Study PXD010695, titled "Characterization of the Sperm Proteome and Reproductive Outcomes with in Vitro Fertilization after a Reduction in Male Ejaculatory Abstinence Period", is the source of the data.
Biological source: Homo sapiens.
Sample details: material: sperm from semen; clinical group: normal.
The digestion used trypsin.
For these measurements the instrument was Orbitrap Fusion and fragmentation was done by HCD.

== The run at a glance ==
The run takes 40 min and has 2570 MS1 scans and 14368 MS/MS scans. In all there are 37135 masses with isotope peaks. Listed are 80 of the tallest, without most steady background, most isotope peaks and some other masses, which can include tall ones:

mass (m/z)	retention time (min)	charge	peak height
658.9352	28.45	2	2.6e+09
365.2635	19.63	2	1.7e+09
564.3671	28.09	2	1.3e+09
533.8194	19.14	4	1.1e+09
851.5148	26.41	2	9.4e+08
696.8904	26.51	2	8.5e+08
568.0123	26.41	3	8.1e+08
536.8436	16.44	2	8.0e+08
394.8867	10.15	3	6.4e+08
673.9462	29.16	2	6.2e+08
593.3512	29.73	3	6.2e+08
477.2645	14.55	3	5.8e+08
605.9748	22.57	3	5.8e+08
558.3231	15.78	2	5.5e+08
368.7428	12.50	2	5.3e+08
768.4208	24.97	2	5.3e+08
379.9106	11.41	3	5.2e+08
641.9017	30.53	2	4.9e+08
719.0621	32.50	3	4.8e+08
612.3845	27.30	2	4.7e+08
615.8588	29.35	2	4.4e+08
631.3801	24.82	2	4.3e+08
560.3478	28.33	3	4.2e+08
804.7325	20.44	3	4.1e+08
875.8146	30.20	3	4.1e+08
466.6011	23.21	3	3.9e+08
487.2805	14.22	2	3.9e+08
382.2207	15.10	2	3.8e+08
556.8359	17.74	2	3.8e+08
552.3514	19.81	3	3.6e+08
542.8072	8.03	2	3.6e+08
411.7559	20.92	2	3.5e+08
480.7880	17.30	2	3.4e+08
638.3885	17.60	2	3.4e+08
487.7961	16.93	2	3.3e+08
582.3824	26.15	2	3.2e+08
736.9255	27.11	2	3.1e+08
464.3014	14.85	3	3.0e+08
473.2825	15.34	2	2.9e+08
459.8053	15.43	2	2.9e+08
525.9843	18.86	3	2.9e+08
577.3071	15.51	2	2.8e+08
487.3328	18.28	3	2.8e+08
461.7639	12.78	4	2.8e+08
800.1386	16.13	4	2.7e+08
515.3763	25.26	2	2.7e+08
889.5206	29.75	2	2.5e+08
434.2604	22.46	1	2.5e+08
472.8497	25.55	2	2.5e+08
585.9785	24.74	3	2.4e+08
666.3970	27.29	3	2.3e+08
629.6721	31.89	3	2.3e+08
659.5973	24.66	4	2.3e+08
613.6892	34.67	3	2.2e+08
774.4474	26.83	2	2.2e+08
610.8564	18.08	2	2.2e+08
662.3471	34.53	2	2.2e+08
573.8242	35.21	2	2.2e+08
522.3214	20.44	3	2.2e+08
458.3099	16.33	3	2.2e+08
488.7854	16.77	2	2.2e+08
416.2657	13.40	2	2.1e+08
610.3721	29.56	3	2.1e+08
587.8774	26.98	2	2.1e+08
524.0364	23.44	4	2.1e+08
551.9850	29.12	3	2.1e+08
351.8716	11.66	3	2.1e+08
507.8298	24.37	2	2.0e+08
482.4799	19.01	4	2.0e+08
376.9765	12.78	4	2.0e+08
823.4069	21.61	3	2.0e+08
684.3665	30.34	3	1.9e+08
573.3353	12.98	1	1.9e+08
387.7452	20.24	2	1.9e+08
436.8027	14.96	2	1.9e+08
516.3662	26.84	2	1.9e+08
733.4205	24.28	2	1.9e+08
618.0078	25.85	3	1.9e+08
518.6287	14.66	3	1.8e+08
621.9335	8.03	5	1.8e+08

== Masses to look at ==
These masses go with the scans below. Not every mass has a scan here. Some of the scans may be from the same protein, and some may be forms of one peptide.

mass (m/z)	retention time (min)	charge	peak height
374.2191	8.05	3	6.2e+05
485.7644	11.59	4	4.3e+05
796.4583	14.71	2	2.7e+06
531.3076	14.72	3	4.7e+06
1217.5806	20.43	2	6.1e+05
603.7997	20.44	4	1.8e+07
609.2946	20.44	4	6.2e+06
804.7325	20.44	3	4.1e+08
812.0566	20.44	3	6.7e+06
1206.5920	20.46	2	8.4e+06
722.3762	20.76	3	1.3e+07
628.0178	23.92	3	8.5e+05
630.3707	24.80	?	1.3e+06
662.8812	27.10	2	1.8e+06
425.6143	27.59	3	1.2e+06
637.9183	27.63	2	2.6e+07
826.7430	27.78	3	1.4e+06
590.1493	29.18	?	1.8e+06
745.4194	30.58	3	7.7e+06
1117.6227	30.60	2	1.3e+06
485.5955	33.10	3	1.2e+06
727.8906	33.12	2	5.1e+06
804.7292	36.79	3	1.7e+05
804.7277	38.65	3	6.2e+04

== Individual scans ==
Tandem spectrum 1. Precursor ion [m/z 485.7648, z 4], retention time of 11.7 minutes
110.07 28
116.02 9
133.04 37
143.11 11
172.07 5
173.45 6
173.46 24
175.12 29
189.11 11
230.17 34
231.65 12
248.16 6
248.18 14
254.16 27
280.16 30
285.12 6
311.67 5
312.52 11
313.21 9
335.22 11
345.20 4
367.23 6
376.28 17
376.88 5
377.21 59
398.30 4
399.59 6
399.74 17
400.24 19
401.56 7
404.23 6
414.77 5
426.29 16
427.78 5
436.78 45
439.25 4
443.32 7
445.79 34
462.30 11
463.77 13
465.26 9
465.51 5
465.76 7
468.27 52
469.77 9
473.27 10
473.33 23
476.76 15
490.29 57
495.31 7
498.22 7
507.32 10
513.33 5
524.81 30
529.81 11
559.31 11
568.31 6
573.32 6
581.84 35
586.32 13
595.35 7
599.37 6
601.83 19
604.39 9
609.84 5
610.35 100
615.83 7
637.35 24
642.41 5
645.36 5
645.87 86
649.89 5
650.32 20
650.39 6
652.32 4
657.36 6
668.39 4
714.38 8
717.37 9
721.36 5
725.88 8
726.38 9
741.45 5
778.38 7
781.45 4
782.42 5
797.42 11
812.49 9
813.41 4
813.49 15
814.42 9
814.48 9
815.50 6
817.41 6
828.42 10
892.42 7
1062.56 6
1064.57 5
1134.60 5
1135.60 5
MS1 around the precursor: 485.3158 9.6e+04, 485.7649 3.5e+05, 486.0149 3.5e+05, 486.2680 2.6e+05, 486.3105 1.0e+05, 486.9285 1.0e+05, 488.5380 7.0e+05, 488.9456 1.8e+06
Peptide candidates:
  (+229.16)-M(+15.99)LC(+57.02)AGNLHEHK(+229.16)R, 99%
Annotated peaks: 110.07 imm. H, 133.04 imm. C(cam), 172.07 int(GN), 175.12 y1, 230.17 cleaved tag, 312.52 y5+++, 335.22 y3++, 377.21 b1, 399.74 y4++, 426.29 b2-CH4SO, 462.30 a2, 468.27 y5++, 469.77 prec-CH4SO++++, 490.29 b2, 524.81 y6++, 573.32 y7-NH3++, 581.84 y7++, 586.32 b3-CH4SO, 601.83 y8-NH3++, 610.35 y8++, 637.35 y9-NH3++, 645.87 y9++, 650.32 b3, 657.36 b4-CH4SO, 714.38 b5-CH4SO, 717.37 y10-NH3++, 721.36 b4, 725.88 y10++, 726.38 y10++ isotope, 778.38 b5, 781.45 y4-NH3, 782.42 y11++, 828.42 b6-CH4SO, 892.42 b6

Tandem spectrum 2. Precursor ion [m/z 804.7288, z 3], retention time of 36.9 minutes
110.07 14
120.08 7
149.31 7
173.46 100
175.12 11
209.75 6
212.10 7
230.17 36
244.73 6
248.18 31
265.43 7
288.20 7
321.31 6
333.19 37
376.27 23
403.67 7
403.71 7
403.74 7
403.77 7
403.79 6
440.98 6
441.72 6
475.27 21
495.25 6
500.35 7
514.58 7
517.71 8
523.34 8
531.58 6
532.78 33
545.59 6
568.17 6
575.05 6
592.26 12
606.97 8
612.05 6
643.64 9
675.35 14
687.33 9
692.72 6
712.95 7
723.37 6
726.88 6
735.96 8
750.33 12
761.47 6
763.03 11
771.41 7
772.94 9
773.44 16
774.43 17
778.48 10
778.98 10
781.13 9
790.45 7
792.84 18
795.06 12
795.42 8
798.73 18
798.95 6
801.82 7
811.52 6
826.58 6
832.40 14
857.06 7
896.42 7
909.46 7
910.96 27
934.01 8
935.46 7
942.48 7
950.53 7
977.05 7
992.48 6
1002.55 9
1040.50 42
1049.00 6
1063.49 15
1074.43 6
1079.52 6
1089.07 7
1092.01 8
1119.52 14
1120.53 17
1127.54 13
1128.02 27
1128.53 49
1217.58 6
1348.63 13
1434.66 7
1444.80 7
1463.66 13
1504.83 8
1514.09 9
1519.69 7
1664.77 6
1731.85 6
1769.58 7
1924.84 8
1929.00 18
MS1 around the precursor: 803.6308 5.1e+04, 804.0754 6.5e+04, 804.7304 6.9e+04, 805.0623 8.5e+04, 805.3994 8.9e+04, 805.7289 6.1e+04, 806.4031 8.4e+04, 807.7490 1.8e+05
Peptide candidates:
  (+229.16)-SC(+57.02)DASLAELGDDK(+229.16)SGDASR, 90%
Annotated peaks: 175.12 y1, 230.17 cleaved tag, 333.19 y3, 475.27 y7++, 532.78 y8++, 592.26 b3, 675.35 y11++, 750.33 b5, 798.73 prec-H2O+++, 910.96 b13++, 1040.50 b16++, 1063.49 b8, 1348.63 b11, 1463.66 b12

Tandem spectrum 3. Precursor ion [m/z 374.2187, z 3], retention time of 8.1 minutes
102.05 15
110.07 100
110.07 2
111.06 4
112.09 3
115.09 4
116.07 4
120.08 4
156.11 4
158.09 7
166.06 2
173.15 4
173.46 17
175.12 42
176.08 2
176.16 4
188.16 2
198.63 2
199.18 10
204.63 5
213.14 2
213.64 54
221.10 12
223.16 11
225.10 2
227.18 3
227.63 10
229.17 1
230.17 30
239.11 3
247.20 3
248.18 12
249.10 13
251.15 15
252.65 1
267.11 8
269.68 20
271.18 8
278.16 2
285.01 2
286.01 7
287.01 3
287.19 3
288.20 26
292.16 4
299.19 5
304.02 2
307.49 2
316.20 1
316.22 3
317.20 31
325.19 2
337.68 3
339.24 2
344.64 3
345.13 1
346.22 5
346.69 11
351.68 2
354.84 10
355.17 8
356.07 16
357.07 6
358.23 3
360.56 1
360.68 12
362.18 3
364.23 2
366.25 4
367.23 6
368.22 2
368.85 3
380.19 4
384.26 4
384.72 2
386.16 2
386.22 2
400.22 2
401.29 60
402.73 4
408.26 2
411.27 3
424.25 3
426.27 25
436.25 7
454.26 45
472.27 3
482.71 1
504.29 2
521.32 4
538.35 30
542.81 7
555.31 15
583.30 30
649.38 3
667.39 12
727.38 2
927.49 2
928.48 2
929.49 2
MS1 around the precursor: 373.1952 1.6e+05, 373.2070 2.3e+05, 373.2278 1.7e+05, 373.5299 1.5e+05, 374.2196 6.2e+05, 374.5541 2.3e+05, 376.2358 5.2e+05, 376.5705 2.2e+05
Peptide candidates:
  (+229.16)-SHEHLIR, 99%
Annotated peaks: 102.05 imm. E, 110.07 imm. H, 112.09 imm. R-NH3, 158.09 y1-NH3, 175.12 y1, 199.18 int(LI-CO), 223.16 int(HL-CO), 227.18 int(LI), 227.63 b2++, 230.17 cleaved tag, 239.11 int(HE-CO), 249.10 int(HE-H2O), 251.15 int(HL), 267.11 int(HE), 269.68 y4++, 271.18 y2-NH3, 288.20 y2, 292.16 b3++, 317.20 b1, 325.19 y5-H2O++, 351.68 b4-H2O++, 360.68 b4++, 362.18 int(EHL-H2O), 364.23 int(HLI), 368.22 prec-H2O+++, 380.19 int(EHL), 384.26 y3-NH3, 401.29 y3, 402.73 y6++, 426.27 a2, 436.25 b2-H2O, 454.26 b2, 521.32 y4-NH3, 538.35 y4, 555.31 a3, 583.30 b3, 649.38 y5-H2O, 667.39 y5

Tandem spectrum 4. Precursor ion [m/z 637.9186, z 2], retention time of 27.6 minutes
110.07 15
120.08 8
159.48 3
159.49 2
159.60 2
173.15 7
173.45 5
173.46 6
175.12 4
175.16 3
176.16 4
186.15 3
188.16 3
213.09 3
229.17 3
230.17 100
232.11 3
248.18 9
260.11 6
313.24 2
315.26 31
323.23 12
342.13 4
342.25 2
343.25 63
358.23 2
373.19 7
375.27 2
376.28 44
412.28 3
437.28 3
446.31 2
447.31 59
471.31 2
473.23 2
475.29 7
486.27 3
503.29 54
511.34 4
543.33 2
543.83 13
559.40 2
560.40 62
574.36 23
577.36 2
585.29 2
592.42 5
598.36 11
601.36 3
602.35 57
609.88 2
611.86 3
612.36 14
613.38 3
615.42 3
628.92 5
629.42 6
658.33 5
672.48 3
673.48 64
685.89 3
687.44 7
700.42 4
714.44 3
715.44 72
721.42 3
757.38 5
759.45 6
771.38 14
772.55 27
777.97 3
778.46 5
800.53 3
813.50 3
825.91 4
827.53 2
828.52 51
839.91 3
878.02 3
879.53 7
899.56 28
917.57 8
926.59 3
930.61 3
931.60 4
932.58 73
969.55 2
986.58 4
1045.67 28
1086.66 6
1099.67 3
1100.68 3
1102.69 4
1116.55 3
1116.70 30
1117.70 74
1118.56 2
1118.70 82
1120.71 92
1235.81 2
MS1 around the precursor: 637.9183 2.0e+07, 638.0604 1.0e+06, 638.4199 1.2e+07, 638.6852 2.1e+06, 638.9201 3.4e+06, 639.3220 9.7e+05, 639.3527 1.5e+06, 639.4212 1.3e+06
Peptide candidates:
  (+229.16)-LC(+57.02)VIIAK(+229.16), 99%
Annotated peaks: 230.17 cleaved tag, 232.11 int(C(+57.02)V-CO), 260.11 int(C(+57.02)V), 315.26 a1, 343.25 b1, 373.19 int(C(+57.02)VI), 376.28 y1, 447.31 y2, 475.29 a2, 486.27 int(C(+57.02)VII), 503.29 b2, 560.40 y3, 574.36 a3, 602.35 b3, 628.92 prec-H2O++, 629.42 prec-H2O++ isotope, 673.48 y4, 687.44 a4, 715.44 b4, 772.55 y5, 800.53 a5, 828.52 b5, 899.56 b6, 932.58 y6
Apparently also in the isolation window: (+229.16)-QITQLLPEDLRK(+229.16) (3+, m/z 638.06): 471.31 b2, 700.42 b4, 813.50 b5, 926.59 b6, 986.58 y6, 1099.67 y7

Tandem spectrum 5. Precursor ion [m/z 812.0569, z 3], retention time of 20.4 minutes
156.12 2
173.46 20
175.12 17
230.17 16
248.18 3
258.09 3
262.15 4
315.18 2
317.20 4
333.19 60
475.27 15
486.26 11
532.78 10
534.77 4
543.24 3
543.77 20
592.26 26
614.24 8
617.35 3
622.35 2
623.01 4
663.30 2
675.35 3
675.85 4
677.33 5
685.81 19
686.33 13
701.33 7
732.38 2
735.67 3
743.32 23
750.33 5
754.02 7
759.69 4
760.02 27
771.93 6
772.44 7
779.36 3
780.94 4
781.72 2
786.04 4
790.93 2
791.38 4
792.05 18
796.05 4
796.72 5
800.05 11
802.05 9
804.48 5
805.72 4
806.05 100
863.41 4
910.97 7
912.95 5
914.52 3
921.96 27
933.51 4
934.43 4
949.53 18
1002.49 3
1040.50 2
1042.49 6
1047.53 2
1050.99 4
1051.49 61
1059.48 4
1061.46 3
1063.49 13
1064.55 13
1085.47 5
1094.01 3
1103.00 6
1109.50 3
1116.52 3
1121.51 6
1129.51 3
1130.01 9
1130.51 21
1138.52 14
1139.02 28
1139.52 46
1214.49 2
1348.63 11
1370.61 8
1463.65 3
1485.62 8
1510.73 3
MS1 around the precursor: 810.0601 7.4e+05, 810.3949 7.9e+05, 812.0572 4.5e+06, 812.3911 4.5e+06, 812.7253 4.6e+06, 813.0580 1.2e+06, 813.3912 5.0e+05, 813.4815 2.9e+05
Compared with scan 2, the neutral mass is about 21.98 Da heavier. Recurring here: that scan's b3, b5, y1, y3, y7++, y8++ and y11++. Moved by the same mass, divided by the ion's charge: scan 2's b8 to 1085.47, b11 to 1370.61, b12 to 1485.62, b13++ to 921.96, b16++ to 1051.49.
Peptide candidates:
  (+229.16)-SC(+57.02)DASLAELGDDK(+229.16)SGDASR with a sodium ion in place of a proton (+21.982 Da); the site is not settled, 90%
Annotated peaks: 175.12 y1, 230.17 cleaved tag, 262.15 y2, 315.18 y3-H2O, 317.20 b1, 333.19 y3, 475.27 y7++, 532.78 y8++, 592.26 b3, 617.35 int(DK(+229.16)SG), 663.30 b4, 675.35 y11++, 675.85 y11++ isotope, 750.33 b5, 806.05 prec-H2O+++, 863.41 b6, 912.95 b13-H2O++, 921.96 b13++, 949.53 y7, 1042.49 b16-H2O++, 1047.53 y8-NH3, 1051.49 b16++, 1059.48 y18++, 1064.55 y8, 1085.47 b8, 1121.51 b18-H2O++, 1370.61 b11, 1485.62 b12

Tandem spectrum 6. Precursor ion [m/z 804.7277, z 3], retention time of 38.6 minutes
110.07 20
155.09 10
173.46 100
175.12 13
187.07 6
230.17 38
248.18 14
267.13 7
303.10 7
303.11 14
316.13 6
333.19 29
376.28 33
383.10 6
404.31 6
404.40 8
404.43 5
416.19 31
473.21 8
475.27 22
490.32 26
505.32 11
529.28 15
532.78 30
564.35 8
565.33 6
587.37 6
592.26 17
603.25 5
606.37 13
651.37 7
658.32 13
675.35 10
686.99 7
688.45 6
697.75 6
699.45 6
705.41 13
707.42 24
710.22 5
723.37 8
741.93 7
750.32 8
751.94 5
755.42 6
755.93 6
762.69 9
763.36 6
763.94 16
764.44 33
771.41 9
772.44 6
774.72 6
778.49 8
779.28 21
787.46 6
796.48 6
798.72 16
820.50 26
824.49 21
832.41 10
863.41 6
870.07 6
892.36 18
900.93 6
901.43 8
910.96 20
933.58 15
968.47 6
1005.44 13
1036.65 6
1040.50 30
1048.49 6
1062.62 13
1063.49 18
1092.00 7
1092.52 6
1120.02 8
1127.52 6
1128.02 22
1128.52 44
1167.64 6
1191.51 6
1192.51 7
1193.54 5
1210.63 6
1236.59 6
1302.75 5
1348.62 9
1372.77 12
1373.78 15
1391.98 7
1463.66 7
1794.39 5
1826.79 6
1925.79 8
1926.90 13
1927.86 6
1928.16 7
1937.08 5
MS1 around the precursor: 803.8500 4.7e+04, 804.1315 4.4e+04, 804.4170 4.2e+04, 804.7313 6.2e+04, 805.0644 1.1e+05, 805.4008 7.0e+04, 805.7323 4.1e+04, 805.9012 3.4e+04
The same precursor as scan 2, but 2 min later. The peaks in common include that scan's b12, b13++, b16++, y1, y3, y7++, y8++ and y11++.
Peptide candidates:
  (+229.16)-SC(+57.02)DASLAELGDDK(+229.16)SGDASR, 99%
Annotated peaks: 175.12 y1, 230.17 cleaved tag, 333.19 y3, 475.27 y7++, 532.78 y8++, 592.26 b3, 675.35 y11++, 750.32 b5, 798.72 prec-H2O+++, 863.41 b6, 910.96 b13++, 968.47 y17++, 1040.50 b16++, 1048.49 y18++, 1063.49 b8, 1236.59 y10, 1348.62 b11, 1463.66 b12

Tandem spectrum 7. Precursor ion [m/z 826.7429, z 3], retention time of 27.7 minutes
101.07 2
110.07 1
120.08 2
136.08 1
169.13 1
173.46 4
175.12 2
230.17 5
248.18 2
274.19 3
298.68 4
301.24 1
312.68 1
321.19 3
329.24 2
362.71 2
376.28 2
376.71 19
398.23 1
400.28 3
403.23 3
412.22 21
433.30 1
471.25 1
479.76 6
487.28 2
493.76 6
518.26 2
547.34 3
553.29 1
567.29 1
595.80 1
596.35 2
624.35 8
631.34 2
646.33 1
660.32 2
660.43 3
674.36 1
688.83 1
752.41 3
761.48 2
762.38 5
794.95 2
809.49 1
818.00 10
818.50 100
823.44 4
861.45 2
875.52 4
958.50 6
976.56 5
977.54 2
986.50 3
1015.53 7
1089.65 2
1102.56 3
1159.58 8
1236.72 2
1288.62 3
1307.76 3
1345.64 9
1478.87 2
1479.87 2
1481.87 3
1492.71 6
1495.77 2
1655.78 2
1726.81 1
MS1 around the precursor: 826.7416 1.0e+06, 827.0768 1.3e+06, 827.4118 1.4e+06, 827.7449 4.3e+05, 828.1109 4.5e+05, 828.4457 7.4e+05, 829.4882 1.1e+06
Peptide candidates:
  (+229.16)-AWHQAYFGEGSGPVMLDEVR, 99%
Annotated peaks: 101.07 imm. Q, 110.07 imm. H, 120.08 imm. F, 136.08 imm. Y, 175.12 y1, 230.17 cleaved tag, 274.19 y2, 312.68 b3++, 376.71 b4++, 403.23 y3, 412.22 b5++, 471.25 y8-NH3++, 479.76 y8++, 487.28 b2, 493.76 b6++, 518.26 y4, 567.29 b7++, 595.80 b8++, 596.35 a3, 624.35 b3, 631.34 y5, 660.32 b9++, 688.83 b10++, 752.41 b4, 762.38 y6, 823.44 b5, 861.45 y7, 958.50 y8, 986.50 b6, 1015.53 y9, 1102.56 y10, 1159.58 y11, 1288.62 y12, 1345.64 y13, 1492.71 y14, 1655.78 y15, 1726.81 y16

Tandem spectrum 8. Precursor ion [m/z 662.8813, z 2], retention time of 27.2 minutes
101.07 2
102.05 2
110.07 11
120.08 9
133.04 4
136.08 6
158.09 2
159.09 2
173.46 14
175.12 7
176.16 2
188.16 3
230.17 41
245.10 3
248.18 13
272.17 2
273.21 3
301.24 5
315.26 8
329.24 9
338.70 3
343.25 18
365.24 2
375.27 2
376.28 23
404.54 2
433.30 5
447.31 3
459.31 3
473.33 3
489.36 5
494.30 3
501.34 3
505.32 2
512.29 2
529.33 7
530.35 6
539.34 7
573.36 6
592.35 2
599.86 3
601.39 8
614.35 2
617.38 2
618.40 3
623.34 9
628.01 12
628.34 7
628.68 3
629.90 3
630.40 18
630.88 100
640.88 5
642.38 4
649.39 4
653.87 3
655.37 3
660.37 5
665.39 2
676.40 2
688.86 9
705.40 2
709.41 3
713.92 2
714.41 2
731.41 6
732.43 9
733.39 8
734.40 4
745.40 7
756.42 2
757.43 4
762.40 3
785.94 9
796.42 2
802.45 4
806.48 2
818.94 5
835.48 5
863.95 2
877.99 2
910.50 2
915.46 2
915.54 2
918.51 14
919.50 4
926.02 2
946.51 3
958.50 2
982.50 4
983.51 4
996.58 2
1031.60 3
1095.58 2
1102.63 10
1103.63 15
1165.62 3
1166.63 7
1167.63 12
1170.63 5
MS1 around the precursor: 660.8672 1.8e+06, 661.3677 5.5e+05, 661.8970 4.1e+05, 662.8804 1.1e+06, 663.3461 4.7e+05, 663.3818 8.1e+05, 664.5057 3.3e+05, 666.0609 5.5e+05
Peptide candidates:
  (+229.16)-LWMAAM(+15.99)K(+229.16), 90%
Annotated peaks: 159.09 imm. W, 230.17 cleaved tag, 315.26 a1, 343.25 b1, 376.28 y1, 459.31 y2-CH4SO, 501.34 a2, 529.33 b2, 530.35 y3-CH4SO, 601.39 y4-CH4SO, 630.88 prec-CH4SO++, 653.87 prec-H2O++, 660.37 b3, 665.39 y4, 731.41 b4, 732.43 y5-CH4SO, 796.42 y5, 802.45 b5, 918.51 y6-CH4SO, 982.50 y6, 983.51 y6 isotope

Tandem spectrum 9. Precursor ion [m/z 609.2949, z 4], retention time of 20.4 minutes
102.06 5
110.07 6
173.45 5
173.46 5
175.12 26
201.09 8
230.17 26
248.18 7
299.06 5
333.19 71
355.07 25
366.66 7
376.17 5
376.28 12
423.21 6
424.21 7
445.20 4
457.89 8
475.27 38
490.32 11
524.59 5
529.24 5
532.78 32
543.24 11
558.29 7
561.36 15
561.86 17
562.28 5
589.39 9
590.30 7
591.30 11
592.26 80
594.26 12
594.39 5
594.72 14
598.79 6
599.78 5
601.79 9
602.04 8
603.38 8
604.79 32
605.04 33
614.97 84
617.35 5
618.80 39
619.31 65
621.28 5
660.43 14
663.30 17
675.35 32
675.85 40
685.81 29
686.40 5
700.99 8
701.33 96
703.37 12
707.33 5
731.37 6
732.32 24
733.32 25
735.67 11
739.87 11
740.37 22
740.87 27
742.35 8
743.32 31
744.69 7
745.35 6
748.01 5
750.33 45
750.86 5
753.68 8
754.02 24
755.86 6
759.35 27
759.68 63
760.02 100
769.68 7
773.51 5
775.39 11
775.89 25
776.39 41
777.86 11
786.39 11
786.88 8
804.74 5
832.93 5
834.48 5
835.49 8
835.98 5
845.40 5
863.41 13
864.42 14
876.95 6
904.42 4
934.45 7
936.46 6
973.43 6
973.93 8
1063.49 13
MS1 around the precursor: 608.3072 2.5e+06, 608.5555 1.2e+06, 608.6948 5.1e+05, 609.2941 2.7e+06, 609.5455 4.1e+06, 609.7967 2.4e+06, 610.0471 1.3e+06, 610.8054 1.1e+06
The same neutral mass as scan 5, in a different charge state and at about the same time. The peaks in common include that scan's b4, b5, b6, y1, y3, y7++, y8++ and y11++.
Peptide candidates:
  (+229.16)-SC(+57.02)DASLAELGDDK(+229.16)SGDASR, carrying a sodium ion in place of a proton (+21.982 Da) at an undetermined site, 90%
Annotated peaks: 175.12 y1, 230.17 cleaved tag, 333.19 y3, 475.27 y7++, 524.59 y13+++, 532.78 y8++, 562.28 y14+++, 590.30 y9++, 591.30 y15+++, 592.26 b3, 604.79 prec-H2O++++, 605.04 prec-NH3++++, 614.97 y16+++, 617.35 int(DK(+229.16)SG), 618.80 y10++, 663.30 b4, 675.35 y11++, 675.85 y11++ isotope, 732.32 b5-H2O, 742.35 y12-NH3++, 750.33 b5, 750.86 y12++, 777.86 y13-NH3++, 845.40 b6-H2O, 863.41 b6, 864.42 b6 isotope, 934.45 b7

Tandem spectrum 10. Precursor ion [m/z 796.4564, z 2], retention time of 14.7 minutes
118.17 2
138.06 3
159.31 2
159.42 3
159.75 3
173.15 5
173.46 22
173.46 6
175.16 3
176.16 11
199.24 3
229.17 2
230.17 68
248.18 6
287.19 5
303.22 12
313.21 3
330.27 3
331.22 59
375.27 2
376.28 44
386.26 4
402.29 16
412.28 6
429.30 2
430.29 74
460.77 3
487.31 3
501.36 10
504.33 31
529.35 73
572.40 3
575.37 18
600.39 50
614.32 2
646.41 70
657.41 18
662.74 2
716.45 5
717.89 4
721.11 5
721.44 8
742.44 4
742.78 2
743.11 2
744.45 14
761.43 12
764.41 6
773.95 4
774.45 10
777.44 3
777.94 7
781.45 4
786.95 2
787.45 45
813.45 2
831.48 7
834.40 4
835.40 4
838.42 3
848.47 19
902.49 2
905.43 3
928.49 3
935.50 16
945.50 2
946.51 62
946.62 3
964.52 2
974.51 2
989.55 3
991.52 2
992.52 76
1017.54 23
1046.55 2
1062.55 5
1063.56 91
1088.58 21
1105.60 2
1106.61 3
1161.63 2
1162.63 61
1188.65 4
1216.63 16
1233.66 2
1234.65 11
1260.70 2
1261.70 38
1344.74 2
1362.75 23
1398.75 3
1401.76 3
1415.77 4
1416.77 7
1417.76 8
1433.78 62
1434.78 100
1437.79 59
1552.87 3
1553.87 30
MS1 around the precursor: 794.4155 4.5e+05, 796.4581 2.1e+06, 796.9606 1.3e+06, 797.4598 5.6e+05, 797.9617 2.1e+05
Peptide candidates:
  (+229.16)-TVVAGSSDAAQK(+229.16), 99%
Annotated peaks: 230.17 cleaved tag, 303.22 a1, 331.22 b1, 376.28 y1, 402.29 a2, 412.28 b2-H2O, 430.29 b2, 487.31 y2-NH3, 501.36 a3, 504.33 y2, 529.35 b3, 572.40 a4, 575.37 y3, 600.39 b4, 646.41 y4, 657.41 b5, 716.45 a6, 744.45 b6, 761.43 y5, 787.45 prec-H2O++, 831.48 b7, 848.47 y6, 928.49 b8-H2O, 935.50 y7, 946.51 b8, 974.51 y8-H2O, 989.55 a9, 992.52 y8, 1017.54 b9, 1063.56 y9, 1088.58 b10, 1162.63 y10, 1188.65 a11, 1216.63 b11, 1261.70 y11

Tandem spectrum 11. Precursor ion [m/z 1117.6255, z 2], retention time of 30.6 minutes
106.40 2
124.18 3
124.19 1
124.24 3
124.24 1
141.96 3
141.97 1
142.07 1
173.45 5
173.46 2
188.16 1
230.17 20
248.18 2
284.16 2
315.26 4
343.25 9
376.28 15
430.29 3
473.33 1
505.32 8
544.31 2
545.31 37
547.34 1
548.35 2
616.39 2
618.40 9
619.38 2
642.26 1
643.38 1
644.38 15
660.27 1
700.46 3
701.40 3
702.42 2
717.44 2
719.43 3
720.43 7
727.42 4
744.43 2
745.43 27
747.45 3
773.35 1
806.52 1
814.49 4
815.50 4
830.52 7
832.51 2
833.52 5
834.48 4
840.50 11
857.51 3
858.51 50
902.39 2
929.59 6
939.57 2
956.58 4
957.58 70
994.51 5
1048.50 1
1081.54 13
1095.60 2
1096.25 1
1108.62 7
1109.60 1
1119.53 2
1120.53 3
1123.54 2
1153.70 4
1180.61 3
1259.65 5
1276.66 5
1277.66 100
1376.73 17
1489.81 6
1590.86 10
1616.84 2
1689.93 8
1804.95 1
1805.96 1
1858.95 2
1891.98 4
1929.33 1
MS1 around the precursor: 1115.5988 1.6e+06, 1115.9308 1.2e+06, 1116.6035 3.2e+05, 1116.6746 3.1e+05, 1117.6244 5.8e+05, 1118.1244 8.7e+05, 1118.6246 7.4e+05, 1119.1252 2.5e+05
Peptide candidates:
  (+229.16)-LSDVTLVPVSC(+57.02)SELEK(+229.16), 99%
Annotated peaks: 230.17 cleaved tag, 284.16 int(PVS), 315.26 a1, 343.25 b1, 376.28 y1, 430.29 b2, 505.32 y2, 545.31 b3, 616.39 a4, 618.40 y3, 644.38 b4, 660.27 int(PVSC(+57.02)SE), 717.44 a5, 727.42 b5-H2O, 745.43 b5, 747.45 y4, 830.52 a6, 834.48 y5, 840.50 b6-H2O, 858.51 b6, 929.59 a7, 939.57 b7-H2O, 957.58 b7, 994.51 y6, 1081.54 y7, 1108.62 prec-H2O++, 1153.70 b9, 1180.61 y8, 1259.65 y9-H2O, 1277.66 y9, 1376.73 y10, 1489.81 y11, 1590.86 y12, 1616.84 b13, 1689.93 y13, 1804.95 y14, 1805.96 y14 isotope, 1858.95 b15, 1891.98 y15

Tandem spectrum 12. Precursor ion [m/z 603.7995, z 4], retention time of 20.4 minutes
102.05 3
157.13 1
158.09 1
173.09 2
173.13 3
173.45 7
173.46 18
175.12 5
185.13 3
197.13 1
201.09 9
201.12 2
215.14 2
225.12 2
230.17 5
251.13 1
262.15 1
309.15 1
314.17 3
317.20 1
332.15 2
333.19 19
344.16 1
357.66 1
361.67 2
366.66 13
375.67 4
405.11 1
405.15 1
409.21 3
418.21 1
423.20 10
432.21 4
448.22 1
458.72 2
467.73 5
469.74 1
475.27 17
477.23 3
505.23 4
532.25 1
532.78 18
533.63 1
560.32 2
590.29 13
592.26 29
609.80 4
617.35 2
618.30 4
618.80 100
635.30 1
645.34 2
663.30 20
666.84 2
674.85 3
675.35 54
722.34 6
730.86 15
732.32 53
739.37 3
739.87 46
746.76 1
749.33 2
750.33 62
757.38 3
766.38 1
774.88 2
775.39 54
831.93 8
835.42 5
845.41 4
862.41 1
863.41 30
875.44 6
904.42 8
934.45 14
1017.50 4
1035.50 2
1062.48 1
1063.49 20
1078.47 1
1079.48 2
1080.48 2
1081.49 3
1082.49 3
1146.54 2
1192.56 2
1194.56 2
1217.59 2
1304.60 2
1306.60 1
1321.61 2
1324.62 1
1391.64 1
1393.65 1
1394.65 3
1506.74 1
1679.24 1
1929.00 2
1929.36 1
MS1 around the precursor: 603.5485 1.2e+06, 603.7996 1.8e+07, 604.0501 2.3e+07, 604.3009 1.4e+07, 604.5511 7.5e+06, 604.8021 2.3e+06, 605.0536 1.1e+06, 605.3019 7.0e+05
The same neutral mass as scan 2, in a different charge state, but 16 min earlier. Recurring here: that scan's b3, b5, b8, y1, y3, y7++, y8++ and y11++.
Peptide candidates:
  (+229.16)-SC(+57.02)DASLAELGDDK(+229.16)SGDASR, 99%
Annotated peaks: 102.05 imm. E, 157.13 int(LA-CO), 158.09 y1-NH3, 173.09 int(AE-CO), 173.13 int(SL-CO), 175.12 y1, 185.13 int(LA), 201.09 int(AE), 201.12 int(SL), 230.17 cleaved tag, 262.15 y2, 314.17 int(LAE), 317.20 b1, 333.19 y3, 448.22 y4, 475.27 y7++, 477.23 b2, 505.23 y5, 532.78 y8++, 560.32 int(DK(+229.16)S), 590.29 y9++, 592.26 b3, 609.80 y10-H2O++, 617.35 int(DK(+229.16)SG), 618.80 y10++, 635.30 a4, 645.34 int(GDDK(+229.16)), 663.30 b4, 675.35 y11++, 722.34 a5, 730.86 y12-H2O++, 732.32 b5-H2O, 739.87 y12++, 750.33 b5, 766.38 y13-H2O++, 775.39 y13++, 831.93 y14++, 835.42 a6, 845.41 b6-H2O, 863.41 b6, 875.44 y15++, 934.45 b7, 1035.50 a8, 1063.49 b8

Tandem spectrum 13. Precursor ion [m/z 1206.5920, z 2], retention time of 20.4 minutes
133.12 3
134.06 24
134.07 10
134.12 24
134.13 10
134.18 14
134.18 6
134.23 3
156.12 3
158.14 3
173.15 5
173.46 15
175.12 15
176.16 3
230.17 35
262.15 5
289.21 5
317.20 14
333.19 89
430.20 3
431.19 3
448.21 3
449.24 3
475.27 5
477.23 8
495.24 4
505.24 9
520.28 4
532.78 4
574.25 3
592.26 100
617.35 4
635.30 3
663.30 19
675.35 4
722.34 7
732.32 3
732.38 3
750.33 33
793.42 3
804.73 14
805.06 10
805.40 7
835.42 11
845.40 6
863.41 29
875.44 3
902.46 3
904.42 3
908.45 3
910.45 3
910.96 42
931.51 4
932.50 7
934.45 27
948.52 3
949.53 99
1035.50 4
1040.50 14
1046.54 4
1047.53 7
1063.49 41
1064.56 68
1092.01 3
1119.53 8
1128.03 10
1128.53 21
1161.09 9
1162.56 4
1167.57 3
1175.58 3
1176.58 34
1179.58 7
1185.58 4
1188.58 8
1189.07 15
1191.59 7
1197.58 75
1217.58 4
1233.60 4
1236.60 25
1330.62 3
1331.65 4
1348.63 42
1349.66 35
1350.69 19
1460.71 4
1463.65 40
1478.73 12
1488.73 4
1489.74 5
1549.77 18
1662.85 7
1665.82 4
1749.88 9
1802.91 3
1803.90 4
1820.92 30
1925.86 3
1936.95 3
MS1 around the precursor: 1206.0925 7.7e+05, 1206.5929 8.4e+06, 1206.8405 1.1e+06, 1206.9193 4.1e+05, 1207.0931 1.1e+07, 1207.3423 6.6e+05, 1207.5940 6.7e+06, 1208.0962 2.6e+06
The same neutral mass as scan 12, at another charge and at about the same time. The peaks in common include scan 12's b8, y1, y2, y3, y4, y5, y11++ and y15++.
Peptide candidates:
  (+229.16)-SC(+57.02)DASLAELGDDK(+229.16)SGDASR, 99%
Annotated peaks: 175.12 y1, 230.17 cleaved tag, 262.15 y2, 289.21 a1, 317.20 b1, 333.19 y3, 430.20 y4-H2O, 431.19 y4-NH3, 448.21 y4, 449.24 a2, 477.23 b2, 505.24 y5, 574.25 b3-H2O, 592.26 b3, 617.35 int(DK(+229.16)SG), 635.30 a4, 663.30 b4, 675.35 y11++, 722.34 a5, 732.32 b5-H2O, 750.33 b5, 835.42 a6, 845.40 b6-H2O, 863.41 b6, 875.44 y15++, 910.96 b13++, 931.51 y7-H2O, 932.50 y7-NH3, 934.45 b7, 949.53 y7, 1035.50 a8, 1040.50 b16++, 1046.54 y8-H2O, 1047.53 y8-NH3, 1063.49 b8, 1064.56 y8, 1119.53 b18++, 1162.56 y9-NH3, 1176.58 b9, 1179.58 y9, 1197.58 prec-H2O++, 1233.60 b10, 1236.60 y10, 1330.62 b11-H2O, 1348.63 b11, 1460.71 y12-H2O, 1463.65 b12, 1478.73 y12, 1549.77 y13, 1662.85 y14, 1749.88 y15, 1802.91 b13-H2O, 1803.90 b13-NH3, 1820.92 b13

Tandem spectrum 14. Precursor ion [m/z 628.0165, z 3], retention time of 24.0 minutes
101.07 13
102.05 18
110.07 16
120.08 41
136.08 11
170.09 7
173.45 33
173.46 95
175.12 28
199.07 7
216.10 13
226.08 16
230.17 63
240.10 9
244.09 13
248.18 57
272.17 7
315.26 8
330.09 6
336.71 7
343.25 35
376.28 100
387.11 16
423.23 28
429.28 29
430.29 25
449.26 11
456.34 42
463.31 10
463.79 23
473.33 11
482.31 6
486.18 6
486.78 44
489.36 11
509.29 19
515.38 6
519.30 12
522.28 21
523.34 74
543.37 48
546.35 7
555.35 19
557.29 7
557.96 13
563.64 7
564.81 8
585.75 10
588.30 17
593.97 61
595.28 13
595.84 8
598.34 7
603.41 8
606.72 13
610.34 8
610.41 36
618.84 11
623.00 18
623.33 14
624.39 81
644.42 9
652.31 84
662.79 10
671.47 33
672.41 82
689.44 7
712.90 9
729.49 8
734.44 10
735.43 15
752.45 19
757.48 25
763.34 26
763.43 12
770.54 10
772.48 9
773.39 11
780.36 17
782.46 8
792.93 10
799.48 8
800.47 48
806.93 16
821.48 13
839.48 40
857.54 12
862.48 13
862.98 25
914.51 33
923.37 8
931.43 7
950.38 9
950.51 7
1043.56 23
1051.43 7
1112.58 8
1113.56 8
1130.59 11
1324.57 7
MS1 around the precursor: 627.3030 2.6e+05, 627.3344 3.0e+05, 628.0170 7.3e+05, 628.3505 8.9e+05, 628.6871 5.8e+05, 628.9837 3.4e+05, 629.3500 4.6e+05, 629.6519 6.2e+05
Peptide candidates:
  (+229.16)-ISLEQNESQTFK(+229.16), 99%
Annotated peaks: 101.07 imm. Q, 102.05 imm. E, 120.08 imm. F, 230.17 cleaved tag, 315.26 a1, 343.25 b1, 376.28 y1, 430.29 b2, 515.38 a3, 523.34 y2, 543.37 b3, 624.39 y3, 644.42 a4, 672.41 b4, 734.44 y4-H2O, 735.43 y4-NH3, 752.45 y4, 772.48 a5, 782.46 b5-H2O, 800.47 b5, 821.48 y5-H2O, 839.48 y5, 914.51 b6, 950.51 y6-H2O, 1043.56 b7, 1112.58 b8-H2O, 1113.56 b8-NH3, 1130.59 b8

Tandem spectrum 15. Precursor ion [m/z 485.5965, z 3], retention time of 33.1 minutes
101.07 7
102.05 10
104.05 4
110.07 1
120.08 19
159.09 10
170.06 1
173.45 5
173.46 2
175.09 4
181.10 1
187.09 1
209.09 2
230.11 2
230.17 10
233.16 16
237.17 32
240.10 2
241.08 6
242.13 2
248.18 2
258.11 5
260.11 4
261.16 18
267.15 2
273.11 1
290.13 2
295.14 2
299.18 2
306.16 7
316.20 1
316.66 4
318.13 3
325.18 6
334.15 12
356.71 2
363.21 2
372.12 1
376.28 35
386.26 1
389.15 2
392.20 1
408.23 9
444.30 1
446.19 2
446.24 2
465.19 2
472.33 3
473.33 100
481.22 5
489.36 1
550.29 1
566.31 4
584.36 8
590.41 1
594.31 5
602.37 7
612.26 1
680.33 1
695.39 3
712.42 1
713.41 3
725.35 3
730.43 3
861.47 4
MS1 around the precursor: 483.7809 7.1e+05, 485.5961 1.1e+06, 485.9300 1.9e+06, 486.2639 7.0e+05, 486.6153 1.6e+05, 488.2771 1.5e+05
Peptide candidates:
  LFFWMQEPK(+229.16), 99%
Annotated peaks: 101.07 imm. Q, 102.05 imm. E, 104.05 imm. M, 120.08 imm. F, 159.09 imm. W, 230.11 int(QE-CO), 230.17 cleaved tag, 233.16 a2, 237.17 y2++, 240.10 int(QE-H2O), 258.11 int(QE), 260.11 int(MQ), 261.16 b2, 267.15 int(FF-CO), 290.13 int(WM-CO), 295.14 int(FF), 306.16 int(FW-CO), 318.13 int(WM), 334.15 int(FW), 356.71 y4-H2O++, 376.28 y1, 389.15 int(MQE), 408.23 b3, 446.19 int(WMQ), 465.19 int(FWM), 473.33 y2, 481.22 int(FFW), 566.31 a4, 584.36 y3-H2O, 594.31 b4, 602.37 y3, 612.26 int(FFWM), 712.42 y4-H2O, 713.41 y4-NH3, 725.35 b5, 730.43 y4, 861.47 y5

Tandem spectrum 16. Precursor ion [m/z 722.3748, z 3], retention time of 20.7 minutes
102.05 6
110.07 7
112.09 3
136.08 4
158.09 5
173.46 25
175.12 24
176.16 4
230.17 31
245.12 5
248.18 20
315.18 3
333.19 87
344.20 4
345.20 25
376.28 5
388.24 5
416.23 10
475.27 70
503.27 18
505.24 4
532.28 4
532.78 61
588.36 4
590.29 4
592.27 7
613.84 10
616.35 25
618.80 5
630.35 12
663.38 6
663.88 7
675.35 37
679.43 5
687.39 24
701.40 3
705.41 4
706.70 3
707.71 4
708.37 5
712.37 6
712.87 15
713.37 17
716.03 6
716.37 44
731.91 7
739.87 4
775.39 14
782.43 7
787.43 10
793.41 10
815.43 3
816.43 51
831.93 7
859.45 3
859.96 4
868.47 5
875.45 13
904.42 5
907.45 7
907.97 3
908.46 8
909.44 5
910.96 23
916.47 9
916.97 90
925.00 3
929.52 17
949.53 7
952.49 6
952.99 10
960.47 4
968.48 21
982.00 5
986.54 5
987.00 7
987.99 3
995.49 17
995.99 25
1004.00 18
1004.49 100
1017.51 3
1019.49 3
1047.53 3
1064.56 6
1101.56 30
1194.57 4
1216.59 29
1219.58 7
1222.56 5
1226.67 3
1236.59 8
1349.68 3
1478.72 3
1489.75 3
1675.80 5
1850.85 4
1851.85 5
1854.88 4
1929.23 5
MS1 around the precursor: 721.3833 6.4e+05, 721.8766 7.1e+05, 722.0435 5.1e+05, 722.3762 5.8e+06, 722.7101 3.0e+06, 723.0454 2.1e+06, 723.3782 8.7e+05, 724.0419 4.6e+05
Compared with scan 6, this peptide measures about 247.06 Da lighter. The peaks in common include scan 6's y1, y3, y7++, y8++ and y11++. Shifted by that mass: scan 6's b3 to 345.20 (b1 here), b5 to 503.27 (b3 here), b6 to 616.35 (b4 here), b8 to 816.43 (b6 here), b11 to 1101.56 (b9 here).
Peptide candidates:
  (+229.16)-DASLAELGDDK(+229.16)SGDASR, 99%
Annotated peaks: 102.05 imm. E, 112.09 imm. R-NH3, 158.09 y1-NH3, 175.12 y1, 230.17 cleaved tag, 245.12 y2-NH3, 315.18 y3-H2O, 333.19 y3, 345.20 b1, 388.24 a2, 416.23 b2, 475.27 y7++, 503.27 b3, 505.24 y5, 532.78 y8++, 588.36 a4, 590.29 y9++, 592.27 y6, 616.35 b4, 618.80 y10++, 675.35 y11++, 687.39 b5, 716.37 prec-H2O+++, 739.87 y12++, 775.39 y13++, 787.43 b11++, 816.43 b6, 831.93 y14++, 859.45 b13++, 859.96 b13++ isotope, 875.45 y15++, 907.97 b14-H2O++, 908.46 b14-NH3++, 910.96 y16++, 916.97 b14++, 929.52 b7, 949.53 y7, 952.49 b15++, 952.99 b15++ isotope, 986.54 b8, 987.00 b16-H2O++, 1047.53 y8-NH3, 1064.56 y8, 1101.56 b9, 1216.59 b10, 1219.58 y10-NH3, 1349.68 y11, 1478.72 y12

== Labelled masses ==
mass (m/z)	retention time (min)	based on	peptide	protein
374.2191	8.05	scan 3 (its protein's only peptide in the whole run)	(+229.16)-SHEHLIR	SEPSECS (rests on one peptide)
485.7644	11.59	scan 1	(+229.16)-M(+15.99)LC(+57.02)AGNLHEHK(+229.16)R	PRSS12
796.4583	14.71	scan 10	(+229.16)-TVVAGSSDAAQK(+229.16)	DDAH2
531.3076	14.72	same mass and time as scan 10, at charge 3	(+229.16)-TVVAGSSDAAQK(+229.16)	DDAH2
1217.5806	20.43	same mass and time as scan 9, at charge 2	(+229.16)-SC(+57.02)DASLAELGDDK(+229.16)SGDASR with a sodium ion in place of a proton (+21.982 Da) (unlocalised)	AKAP3
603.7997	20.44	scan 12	(+229.16)-SC(+57.02)DASLAELGDDK(+229.16)SGDASR	AKAP3
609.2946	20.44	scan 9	(+229.16)-SC(+57.02)DASLAELGDDK(+229.16)SGDASR, carrying a sodium ion in place of a proton (+21.982 Da) at an undetermined site	AKAP3
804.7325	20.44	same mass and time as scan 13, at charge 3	(+229.16)-SC(+57.02)DASLAELGDDK(+229.16)SGDASR	AKAP3
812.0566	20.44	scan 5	(+229.16)-SC(+57.02)DASLAELGDDK(+229.16)SGDASR and a sodium ion in place of a proton (+21.982 Da), position not fixed by the fragments	AKAP3
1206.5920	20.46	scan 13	(+229.16)-SC(+57.02)DASLAELGDDK(+229.16)SGDASR	AKAP3
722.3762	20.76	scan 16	(+229.16)-DASLAELGDDK(+229.16)SGDASR	AKAP3
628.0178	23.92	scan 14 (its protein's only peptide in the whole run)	(+229.16)-ISLEQNESQTFK(+229.16)	KIF13A (rests on one peptide)
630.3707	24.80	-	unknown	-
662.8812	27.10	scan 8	(+229.16)-LWMAAM(+15.99)K(+229.16)	GSTO1
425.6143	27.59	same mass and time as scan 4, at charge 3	(+229.16)-LC(+57.02)VIIAK(+229.16)	AKAP3
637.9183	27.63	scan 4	(+229.16)-LC(+57.02)VIIAK(+229.16)	AKAP3
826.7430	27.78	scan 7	(+229.16)-AWHQAYFGEGSGPVMLDEVR	PRSS12
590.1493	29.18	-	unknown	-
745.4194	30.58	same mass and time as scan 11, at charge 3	(+229.16)-LSDVTLVPVSC(+57.02)SELEK(+229.16)	DDAH2
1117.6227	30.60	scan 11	(+229.16)-LSDVTLVPVSC(+57.02)SELEK(+229.16)	DDAH2
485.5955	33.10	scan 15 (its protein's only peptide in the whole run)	LFFWMQEPK(+229.16)	ADRM1 (rests on one peptide)
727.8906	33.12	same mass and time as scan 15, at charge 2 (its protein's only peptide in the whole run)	LFFWMQEPK(+229.16)	ADRM1 (rests on one peptide)
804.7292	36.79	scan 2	(+229.16)-SC(+57.02)DASLAELGDDK(+229.16)SGDASR	AKAP3
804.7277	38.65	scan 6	(+229.16)-SC(+57.02)DASLAELGDDK(+229.16)SGDASR	AKAP3

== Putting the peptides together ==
- Scans 1 and 7: 2 peptides of Neurotrypsin (PRSS12, P56730). These scans cover residues 329-348 and 806-817 of its 875 residues.
- Scans 2, 4, 5, 6, 9, 12, 13 and 16: 3 peptides of A-kinase anchor protein 3 (AKAP3, O75969). These scans cover residues 680-705 of its 853 residues.
- Scans 10 and 11: 2 peptides of Putative hydrolase DDAH2 (DDAH2, O95865). These scans cover residues 183-194 and 252-267 of its 285 residues.